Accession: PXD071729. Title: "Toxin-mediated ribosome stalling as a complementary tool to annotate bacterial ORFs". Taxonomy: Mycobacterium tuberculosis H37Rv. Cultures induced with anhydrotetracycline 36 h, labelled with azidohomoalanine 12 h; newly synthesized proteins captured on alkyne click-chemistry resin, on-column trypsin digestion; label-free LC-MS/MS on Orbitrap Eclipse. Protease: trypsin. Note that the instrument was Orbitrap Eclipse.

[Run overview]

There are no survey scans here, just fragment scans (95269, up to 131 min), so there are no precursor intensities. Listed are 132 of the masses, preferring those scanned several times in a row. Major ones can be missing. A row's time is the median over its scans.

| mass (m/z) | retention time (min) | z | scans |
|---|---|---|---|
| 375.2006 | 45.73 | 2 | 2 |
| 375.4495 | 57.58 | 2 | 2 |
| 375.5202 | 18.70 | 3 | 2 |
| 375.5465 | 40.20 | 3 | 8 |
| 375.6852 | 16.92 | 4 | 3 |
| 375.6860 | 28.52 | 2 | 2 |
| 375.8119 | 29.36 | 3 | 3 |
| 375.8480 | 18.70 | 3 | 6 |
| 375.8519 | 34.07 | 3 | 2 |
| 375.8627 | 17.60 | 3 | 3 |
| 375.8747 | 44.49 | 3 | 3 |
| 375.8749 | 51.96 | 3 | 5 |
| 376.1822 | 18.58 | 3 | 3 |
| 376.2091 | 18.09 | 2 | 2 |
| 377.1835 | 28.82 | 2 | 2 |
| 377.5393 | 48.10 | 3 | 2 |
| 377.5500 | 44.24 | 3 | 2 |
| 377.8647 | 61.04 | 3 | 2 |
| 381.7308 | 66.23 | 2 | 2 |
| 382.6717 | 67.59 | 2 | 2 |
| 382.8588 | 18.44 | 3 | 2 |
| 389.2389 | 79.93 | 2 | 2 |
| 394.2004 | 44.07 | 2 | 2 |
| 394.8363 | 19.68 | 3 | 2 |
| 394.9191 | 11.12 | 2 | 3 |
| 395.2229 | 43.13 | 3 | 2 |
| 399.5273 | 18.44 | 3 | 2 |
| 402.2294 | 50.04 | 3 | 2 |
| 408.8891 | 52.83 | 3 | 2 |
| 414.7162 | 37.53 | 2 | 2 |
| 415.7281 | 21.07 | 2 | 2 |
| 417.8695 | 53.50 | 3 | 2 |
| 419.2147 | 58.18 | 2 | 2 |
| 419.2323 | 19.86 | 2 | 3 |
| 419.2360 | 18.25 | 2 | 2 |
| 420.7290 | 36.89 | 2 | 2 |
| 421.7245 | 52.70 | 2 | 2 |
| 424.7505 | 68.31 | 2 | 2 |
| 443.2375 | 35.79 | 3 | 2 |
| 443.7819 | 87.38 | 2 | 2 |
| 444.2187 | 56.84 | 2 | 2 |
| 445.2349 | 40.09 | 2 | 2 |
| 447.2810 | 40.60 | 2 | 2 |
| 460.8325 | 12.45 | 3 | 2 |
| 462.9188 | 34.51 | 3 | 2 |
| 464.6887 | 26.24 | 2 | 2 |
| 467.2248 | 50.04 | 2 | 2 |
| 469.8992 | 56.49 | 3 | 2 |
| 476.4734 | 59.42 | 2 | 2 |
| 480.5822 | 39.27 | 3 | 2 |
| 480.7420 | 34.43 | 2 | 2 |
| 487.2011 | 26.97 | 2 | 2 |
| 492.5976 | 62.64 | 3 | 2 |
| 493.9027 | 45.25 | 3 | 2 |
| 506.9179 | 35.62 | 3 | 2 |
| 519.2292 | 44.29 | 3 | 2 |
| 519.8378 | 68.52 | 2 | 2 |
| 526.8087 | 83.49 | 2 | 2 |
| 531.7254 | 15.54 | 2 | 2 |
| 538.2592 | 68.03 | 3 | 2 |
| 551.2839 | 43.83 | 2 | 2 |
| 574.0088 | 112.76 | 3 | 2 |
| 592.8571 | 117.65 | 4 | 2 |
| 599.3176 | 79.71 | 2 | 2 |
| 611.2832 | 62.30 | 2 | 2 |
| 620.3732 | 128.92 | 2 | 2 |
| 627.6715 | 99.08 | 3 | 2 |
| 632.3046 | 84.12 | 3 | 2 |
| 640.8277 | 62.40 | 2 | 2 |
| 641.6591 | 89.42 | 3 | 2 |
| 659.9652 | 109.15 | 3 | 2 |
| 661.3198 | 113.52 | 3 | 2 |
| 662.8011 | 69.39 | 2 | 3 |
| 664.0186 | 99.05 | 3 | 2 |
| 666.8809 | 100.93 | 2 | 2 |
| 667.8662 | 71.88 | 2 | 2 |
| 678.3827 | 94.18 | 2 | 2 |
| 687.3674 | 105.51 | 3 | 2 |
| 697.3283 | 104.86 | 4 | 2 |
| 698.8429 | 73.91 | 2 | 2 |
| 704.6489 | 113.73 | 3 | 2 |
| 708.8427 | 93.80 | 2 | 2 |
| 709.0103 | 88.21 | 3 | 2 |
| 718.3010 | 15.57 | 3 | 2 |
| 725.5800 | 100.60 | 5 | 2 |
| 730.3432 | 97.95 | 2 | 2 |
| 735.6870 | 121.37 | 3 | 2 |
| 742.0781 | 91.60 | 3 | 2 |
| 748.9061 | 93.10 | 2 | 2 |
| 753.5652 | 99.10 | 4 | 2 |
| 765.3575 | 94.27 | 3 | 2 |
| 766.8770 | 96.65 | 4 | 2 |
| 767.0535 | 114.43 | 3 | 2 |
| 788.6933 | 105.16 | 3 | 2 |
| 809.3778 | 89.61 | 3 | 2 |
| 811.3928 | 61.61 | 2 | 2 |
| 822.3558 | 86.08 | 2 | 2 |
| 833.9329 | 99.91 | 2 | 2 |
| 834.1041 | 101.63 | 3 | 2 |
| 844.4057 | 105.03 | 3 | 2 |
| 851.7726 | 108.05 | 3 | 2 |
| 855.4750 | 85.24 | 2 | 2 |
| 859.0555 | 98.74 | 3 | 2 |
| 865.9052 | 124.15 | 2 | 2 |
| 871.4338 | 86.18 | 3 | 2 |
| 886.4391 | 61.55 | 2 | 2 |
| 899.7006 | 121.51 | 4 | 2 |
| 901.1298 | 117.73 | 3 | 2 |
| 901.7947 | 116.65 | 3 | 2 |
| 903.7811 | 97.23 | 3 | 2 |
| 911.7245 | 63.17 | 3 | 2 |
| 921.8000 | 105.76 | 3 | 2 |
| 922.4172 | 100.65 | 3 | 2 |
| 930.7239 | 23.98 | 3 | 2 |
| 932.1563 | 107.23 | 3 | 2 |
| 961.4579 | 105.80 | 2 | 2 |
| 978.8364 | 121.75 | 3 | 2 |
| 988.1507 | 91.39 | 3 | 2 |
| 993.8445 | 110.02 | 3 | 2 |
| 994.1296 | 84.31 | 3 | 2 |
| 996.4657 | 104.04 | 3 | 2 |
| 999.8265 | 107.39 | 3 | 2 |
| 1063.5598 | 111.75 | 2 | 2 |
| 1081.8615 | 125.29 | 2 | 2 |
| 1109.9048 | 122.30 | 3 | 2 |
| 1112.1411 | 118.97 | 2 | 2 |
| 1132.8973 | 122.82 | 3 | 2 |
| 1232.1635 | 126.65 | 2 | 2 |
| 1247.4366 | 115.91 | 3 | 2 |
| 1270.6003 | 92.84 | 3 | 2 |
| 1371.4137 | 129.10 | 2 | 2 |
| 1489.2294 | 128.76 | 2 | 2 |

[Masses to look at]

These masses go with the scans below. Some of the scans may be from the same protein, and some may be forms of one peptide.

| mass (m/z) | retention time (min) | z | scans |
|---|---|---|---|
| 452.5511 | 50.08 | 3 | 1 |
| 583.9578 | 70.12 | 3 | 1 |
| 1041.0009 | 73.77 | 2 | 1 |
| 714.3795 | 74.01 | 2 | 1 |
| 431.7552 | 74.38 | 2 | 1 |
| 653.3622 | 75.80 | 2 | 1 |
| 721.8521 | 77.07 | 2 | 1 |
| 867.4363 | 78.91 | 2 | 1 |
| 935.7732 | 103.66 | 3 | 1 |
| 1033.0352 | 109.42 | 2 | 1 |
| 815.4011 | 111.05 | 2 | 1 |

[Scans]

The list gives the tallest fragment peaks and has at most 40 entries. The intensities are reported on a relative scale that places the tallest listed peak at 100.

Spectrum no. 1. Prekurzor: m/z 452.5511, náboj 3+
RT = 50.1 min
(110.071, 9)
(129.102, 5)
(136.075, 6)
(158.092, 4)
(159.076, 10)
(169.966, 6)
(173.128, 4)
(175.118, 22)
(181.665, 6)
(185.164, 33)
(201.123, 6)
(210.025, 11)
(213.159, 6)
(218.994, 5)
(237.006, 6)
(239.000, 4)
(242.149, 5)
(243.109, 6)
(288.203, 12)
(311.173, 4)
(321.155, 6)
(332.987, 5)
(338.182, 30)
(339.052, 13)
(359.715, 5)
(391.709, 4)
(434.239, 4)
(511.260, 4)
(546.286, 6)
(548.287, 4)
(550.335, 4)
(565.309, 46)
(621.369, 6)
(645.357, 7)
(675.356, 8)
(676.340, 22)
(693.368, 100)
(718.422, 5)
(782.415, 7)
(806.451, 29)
What each peak is:
| m/z | ion |
|---|---|
| 175.118 | y1 +R |
| 288.203 | y2 +L |
| 546.286 | y4 +EE |
| 645.357 | y5 +V |
| 782.415 | y6 +H |
| 391.709 | y6++ |
| 158.092 | y1-NH3 |
| 511.260 | y8-NH3++ |
| 159.076 | a2 |
| 110.071 | H immonium |
Hits: {"DAMQQHVEELR": 0.99}

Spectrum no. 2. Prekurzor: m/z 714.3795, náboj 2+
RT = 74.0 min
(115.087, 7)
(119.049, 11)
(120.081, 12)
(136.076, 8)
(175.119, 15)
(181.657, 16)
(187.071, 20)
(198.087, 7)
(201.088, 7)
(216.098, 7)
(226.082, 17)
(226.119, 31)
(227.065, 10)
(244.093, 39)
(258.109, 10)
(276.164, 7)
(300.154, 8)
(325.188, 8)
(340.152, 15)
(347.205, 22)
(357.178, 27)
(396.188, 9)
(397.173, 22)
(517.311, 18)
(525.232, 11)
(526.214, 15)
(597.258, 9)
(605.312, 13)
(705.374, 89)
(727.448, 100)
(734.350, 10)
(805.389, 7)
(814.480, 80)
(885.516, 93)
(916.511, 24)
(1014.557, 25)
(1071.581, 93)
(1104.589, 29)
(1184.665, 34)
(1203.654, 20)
What each peak is:
| m/z | ion |
|---|---|
| 175.119 | y1 +R |
| 276.164 | y2 +T |
| 347.205 | y3 +A |
| 517.311 | y5 +GI |
| 727.448 | y7 +PL |
| 814.480 | y8 +S |
| 885.516 | y9 +A |
| 1014.557 | y10 +E |
| 1071.581 | y11 +G |
| 1184.665 | y12 +L |
| 244.093 | b2 +QD |
| 357.178 | b3 +L |
| 226.082 | b2-H2O |
| 227.065 | b2-NH3 |
| 340.152 | b3-NH3 |
| 396.188 | b4-H2O |
| 397.173 | b4-NH3 |
| 525.232 | b5-H2O |
| 526.214 | b5-NH3 |
| 597.258 | b6-NH3 |
| 216.098 | a2 |
| 705.374 | prec-H2O++ |
| 187.071 | int(GE) |
| 201.088 | int(EA) |
| 258.109 | int(GEA) |
| 300.154 | int(LGE) |
Hits: {"QDLGEASPLGIATR": 0.99}

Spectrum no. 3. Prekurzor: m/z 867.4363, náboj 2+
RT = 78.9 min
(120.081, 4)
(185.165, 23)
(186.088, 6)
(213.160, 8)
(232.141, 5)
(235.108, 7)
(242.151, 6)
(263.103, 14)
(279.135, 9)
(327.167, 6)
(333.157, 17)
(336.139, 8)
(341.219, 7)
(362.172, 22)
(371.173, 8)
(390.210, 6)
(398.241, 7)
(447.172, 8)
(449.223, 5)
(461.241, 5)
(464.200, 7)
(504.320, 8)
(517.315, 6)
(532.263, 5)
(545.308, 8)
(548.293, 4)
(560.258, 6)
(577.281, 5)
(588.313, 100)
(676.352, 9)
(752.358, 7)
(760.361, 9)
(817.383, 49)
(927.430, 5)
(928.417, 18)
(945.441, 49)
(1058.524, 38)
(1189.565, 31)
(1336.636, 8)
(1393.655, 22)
What each peak is:
| m/z | ion |
|---|---|
| 232.141 | y2 +GR |
| 390.210 | y4 +GT |
| 588.313 | y6 +PT |
| 760.361 | y8 +GD |
| 817.383 | y9 +G |
| 945.441 | y10 +Q |
| 1058.524 | y11 +I |
| 1189.565 | y12 +M |
| 1336.636 | y13 +F |
| 1393.655 | y14 +G |
| 213.160 | b2 +VI |
| 341.219 | b3 +Q |
| 398.241 | b4 +G |
| 545.308 | b5 +F |
| 676.352 | b6 +M |
| 927.430 | y10-H2O |
| 928.417 | y10-NH3 |
| 752.358 | y15-H2O++ |
| 185.165 | a2 |
| 517.315 | a5 |
| 186.088 | int(QG) |
| 242.151 | int(IQ) |
| 333.157 | int(QGF) |
| 336.139 | int(GFM) |
| 449.223 | int(GFMI) |
| 464.200 | int(QGFM) |
| 120.081 | F immonium |
Hits: {"VIQGFMIQGGDPTGTGR": 0.99}

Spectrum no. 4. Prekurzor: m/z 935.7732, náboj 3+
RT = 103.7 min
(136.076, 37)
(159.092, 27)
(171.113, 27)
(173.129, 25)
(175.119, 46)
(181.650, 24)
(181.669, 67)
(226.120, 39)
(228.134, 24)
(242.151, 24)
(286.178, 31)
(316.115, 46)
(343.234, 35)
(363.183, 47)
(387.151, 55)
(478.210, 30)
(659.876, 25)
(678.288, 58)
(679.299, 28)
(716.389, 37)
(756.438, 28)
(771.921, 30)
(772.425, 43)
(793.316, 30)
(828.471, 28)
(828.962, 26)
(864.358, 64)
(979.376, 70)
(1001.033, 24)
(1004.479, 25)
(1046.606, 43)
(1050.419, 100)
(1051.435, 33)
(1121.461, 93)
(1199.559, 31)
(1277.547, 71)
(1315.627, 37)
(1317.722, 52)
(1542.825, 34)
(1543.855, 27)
What each peak is:
| m/z | ion |
|---|---|
| 175.119 | y1 +R |
| 363.183 | y3 +MG |
| 478.210 | y4 +D |
| 678.288 | y6 +AE |
| 793.316 | y7 +D |
| 864.358 | y8 +A |
| 979.376 | y9 +D |
| 1050.419 | y10 +A |
| 1121.461 | y11 +A |
| 1277.547 | y13 +GV |
| 1315.627 | b13 |
| 228.134 | int(GVA) |
| 242.151 | int(VAA) |
| 316.115 | int(DAE) |
| 387.151 | int(ADAE) |
Hits: {"AGTFPTVNPATEEVLGVAADADAEDMGR as its M+1 isotope": 0.90}

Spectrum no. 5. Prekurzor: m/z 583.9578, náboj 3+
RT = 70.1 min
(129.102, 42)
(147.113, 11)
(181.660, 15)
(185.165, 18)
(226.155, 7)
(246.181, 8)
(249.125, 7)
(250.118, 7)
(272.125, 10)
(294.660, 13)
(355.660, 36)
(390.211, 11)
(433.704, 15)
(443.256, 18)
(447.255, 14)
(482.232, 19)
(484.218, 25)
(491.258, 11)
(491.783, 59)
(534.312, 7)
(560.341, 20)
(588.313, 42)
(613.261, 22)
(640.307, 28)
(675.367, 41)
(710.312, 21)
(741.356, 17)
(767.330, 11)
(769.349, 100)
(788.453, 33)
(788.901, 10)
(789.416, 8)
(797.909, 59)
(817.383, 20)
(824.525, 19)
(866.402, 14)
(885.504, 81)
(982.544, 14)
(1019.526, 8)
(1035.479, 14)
Compared with scan 3, this peptide measures about 15.99 Da heavier. Recurring here: scan 3's y4, y6 and y9.
What each peak is:
| m/z | ion |
|---|---|
| 390.211 | y4 |
| 491.258 | y5 +T |
| 588.313 | y6 +P |
| 294.660 | y6++ |
| 817.383 | y9 +GGD |
| 185.165 | a2 |
Hits: {"VIQGFM(+15.99)IQGGDPTGTGR": 0.90}
Further peaks fit a co-eluting peptide: GVPRDDEPPLDLSNVK, 3+, precursor 584.31. Ions: y1 147.113, y2 246.181, y4 447.255, y5 560.341, b6 640.307, y6 675.367, b7 769.349, y7 788.453, b8 866.402, y8 885.504

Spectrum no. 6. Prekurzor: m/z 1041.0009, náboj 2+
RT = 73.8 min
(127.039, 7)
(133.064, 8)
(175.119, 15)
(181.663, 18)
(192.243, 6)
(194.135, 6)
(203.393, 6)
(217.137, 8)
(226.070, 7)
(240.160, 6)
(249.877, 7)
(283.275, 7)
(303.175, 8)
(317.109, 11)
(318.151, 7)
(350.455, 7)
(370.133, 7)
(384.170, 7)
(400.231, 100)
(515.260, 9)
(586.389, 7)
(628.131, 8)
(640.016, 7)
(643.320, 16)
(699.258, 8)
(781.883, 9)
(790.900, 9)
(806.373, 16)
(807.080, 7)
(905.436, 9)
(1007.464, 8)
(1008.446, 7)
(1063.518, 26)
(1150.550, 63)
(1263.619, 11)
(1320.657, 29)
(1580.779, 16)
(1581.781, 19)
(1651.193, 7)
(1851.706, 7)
What each peak is:
| m/z | ion |
|---|---|
| 175.119 | y1 +R |
| 303.175 | y2 +Q |
| 400.231 | y3 +P |
| 515.260 | y4 +D |
| 643.320 | y6 +GA |
| 806.373 | y7 +Y |
| 905.436 | y8 +V |
| 1063.518 | y10 +GT |
| 1150.550 | y11 +S |
| 1263.619 | y12 +L |
| 1320.657 | y13 +G |
| 1580.779 | y15 +PY |
| 790.900 | y15++ |
| 781.883 | y15-H2O++ |
| 317.109 | int(NDS) |
| 1581.781 | y15 M+1 |
Hits: {"IANDSPYGLSGTVYGADPQR": 0.99}

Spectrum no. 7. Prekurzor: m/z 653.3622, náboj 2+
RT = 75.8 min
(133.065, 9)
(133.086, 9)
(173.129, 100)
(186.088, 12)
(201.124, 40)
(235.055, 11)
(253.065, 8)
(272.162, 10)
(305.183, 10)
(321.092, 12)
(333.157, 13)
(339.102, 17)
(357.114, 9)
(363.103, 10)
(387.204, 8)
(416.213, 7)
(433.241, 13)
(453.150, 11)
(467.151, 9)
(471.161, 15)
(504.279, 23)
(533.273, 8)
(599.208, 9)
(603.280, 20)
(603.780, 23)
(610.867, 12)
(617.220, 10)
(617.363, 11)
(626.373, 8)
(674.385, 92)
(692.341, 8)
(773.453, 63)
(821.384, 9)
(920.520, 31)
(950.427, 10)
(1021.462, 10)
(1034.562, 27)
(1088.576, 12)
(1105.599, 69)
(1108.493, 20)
What each peak is:
| m/z | ion |
|---|---|
| 305.183 | y3 +GTK |
| 433.241 | y4 +Q |
| 504.279 | y5 +A |
| 617.363 | y6 +L |
| 674.385 | y7 +G |
| 773.453 | y8 +V |
| 920.520 | y9 +F |
| 1034.562 | y10 +N |
| 1105.599 | y11 +A |
| 201.124 | b2 +TV |
| 272.162 | b3 +A |
| 533.273 | b5 +NF |
| 416.213 | y4-NH3 |
| 1088.576 | y11-NH3 |
| 173.129 | a2 |
| 186.088 | int(AN) |
| 333.157 | int(ANF) |
Hits: {"TVANFVGLAQGTK": 0.99}

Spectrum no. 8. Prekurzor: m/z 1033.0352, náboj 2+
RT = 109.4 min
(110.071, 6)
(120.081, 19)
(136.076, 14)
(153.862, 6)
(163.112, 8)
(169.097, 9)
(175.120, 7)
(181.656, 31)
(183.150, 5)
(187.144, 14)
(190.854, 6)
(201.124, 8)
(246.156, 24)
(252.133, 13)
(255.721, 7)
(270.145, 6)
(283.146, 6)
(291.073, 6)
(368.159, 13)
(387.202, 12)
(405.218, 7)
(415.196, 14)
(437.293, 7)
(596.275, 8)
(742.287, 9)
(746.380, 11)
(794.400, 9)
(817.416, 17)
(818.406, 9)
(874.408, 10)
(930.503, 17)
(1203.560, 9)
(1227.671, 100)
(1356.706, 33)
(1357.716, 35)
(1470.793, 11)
What each peak is:
| m/z | ion |
|---|---|
| 175.120 | y1 +R |
| 246.156 | y2 +A |
| 746.380 | y7 |
| 817.416 | y8 +A |
| 930.503 | y9 +I |
| 1227.671 | y12 +PTV |
| 1356.706 | y13 +E |
| 596.275 | b5 |
| 415.196 | b4-H2O |
| 201.124 | a2 |
| 368.159 | int(GFY) |
| 120.081 | F immonium |
| 136.076 | Y immonium |
| 1357.716 | y13 M+1 |
Hits: {"EVGFYIEPTVIAGLTNDAR": 0.90}

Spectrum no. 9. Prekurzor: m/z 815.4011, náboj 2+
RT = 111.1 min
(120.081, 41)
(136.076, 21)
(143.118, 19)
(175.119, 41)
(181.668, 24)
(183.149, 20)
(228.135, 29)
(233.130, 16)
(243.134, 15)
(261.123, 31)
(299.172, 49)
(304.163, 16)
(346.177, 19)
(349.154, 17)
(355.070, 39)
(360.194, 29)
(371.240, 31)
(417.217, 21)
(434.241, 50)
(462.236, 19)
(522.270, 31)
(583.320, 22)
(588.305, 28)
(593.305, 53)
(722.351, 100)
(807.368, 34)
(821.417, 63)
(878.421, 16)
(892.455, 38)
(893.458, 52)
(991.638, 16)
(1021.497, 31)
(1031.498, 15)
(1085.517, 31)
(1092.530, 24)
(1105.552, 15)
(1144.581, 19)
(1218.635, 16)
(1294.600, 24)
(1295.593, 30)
What each peak is:
| m/z | ion |
|---|---|
| 1085.517 | y9 |
| 120.081 | F immonium |
| 136.076 | Y immonium |
Hits: {"EMGLLGFEEYLEAK as its M+1 isotope": 0.55}

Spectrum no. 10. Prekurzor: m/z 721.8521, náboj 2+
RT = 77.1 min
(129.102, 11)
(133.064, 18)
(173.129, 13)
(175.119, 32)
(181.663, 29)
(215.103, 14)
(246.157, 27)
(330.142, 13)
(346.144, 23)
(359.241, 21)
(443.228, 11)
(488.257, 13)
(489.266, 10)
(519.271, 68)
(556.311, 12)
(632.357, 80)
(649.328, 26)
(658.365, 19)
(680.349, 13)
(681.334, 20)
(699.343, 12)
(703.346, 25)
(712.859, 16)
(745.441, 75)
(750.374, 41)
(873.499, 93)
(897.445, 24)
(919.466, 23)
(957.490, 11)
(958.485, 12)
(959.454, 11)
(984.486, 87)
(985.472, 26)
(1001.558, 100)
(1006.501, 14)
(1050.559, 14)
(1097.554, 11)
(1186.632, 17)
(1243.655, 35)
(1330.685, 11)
What each peak is:
| m/z | ion |
|---|---|
| 175.119 | y1 +R |
| 649.328 | y7 |
| 750.374 | y8 +T |
| 897.445 | y9 +F |
| 984.486 | y10 +S |
| 1097.554 | y11 +I |
| 215.103 | b2 +VD |
| 346.144 | b3 +M |
Hits: {"VDMISFTGSTATGR": 0.99}
Further peaks fit a co-eluting peptide: LSGGQQQLLC(+57.02)LAR, 2+, precursor 722.39. Ions: y2 246.157, y3 359.241, b5 443.228, y4 519.271, y5 632.357, b7 699.343, y6 745.441, y7 873.499, y8 1001.558, y10 1186.632, y11 1243.655, y12 1330.685

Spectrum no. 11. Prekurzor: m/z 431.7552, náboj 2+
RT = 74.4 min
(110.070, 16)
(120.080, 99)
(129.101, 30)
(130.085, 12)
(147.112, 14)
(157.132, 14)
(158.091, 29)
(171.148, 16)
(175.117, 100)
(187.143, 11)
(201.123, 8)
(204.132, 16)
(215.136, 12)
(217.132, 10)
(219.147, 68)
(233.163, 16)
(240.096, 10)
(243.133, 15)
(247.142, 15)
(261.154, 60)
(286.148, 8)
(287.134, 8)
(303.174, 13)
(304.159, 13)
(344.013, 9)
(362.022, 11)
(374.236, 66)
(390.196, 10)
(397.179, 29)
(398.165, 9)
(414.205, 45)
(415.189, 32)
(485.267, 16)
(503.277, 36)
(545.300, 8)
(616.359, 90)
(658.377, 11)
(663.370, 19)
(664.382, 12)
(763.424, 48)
What each peak is:
| m/z | ion |
|---|---|
| 147.112 | y1 +K |
| 204.132 | y2 +G |
| 261.154 | y3 +G |
| 374.236 | y4 +L |
| 503.277 | y5 +E |
| 616.359 | y6 +L |
| 763.424 | y7 +F |
| 247.142 | b2 +VF |
| 129.101 | y1-H2O |
| 130.085 | y1-NH3 |
| 485.267 | y5-H2O |
| 219.147 | a2 |
| 215.136 | int(LE-CO) |
| 243.133 | int(LE) |
| 390.196 | int(FLE) |
| 120.080 | F immonium |
Hits: {"VFLELGGK": 0.99}

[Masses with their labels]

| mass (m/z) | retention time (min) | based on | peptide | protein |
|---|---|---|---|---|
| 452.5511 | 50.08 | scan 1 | DAMQQHVEELR | aldA |
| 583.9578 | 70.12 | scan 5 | VIQGFM(+15.99)IQGGDPTGTGR | ppiA |
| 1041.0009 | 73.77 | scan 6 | IANDSPYGLSGTVYGADPQR | aldA |
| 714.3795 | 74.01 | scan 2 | QDLGEASPLGIATR | aldA |
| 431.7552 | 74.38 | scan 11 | VFLELGGK | aldA |
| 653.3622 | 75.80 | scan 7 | TVANFVGLAQGTK | ppiA |
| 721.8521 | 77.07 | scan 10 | VDMISFTGSTATGR | aldA |
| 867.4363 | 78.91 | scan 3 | VIQGFMIQGGDPTGTGR | ppiA |
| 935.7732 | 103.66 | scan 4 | AGTFPTVNPATEEVLGVAADADAEDMGR as its M+1 isotope | aldA |
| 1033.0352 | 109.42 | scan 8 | EVGFYIEPTVIAGLTNDAR | aldA |
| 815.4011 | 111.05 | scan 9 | EMGLLGFEEYLEAK as its M+1 isotope (uncertain) | aldA, if the peptide is right |

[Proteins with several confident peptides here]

- Scans 1, 2, 4, 6, 8, 10 and 11: 7 peptides of Probable aldehyde dehydrogenase NAD dependent AldA (Aldehyde dehydrogenase [NAD+]) (aldA, I6X9R9). These scans cover residues 22-49, 79-89, 129-142, 230-243, 256-263, 369-387 and 412-431 of its 489 residues. Scan 9 may belong here too.
- Scans 3, 5 and 7: 2 peptides of Peptidyl-prolyl cis-trans isomerase A (ppiA, P9WHW3). These scans cover residues 38-50 and 74-90 of its 182 residues.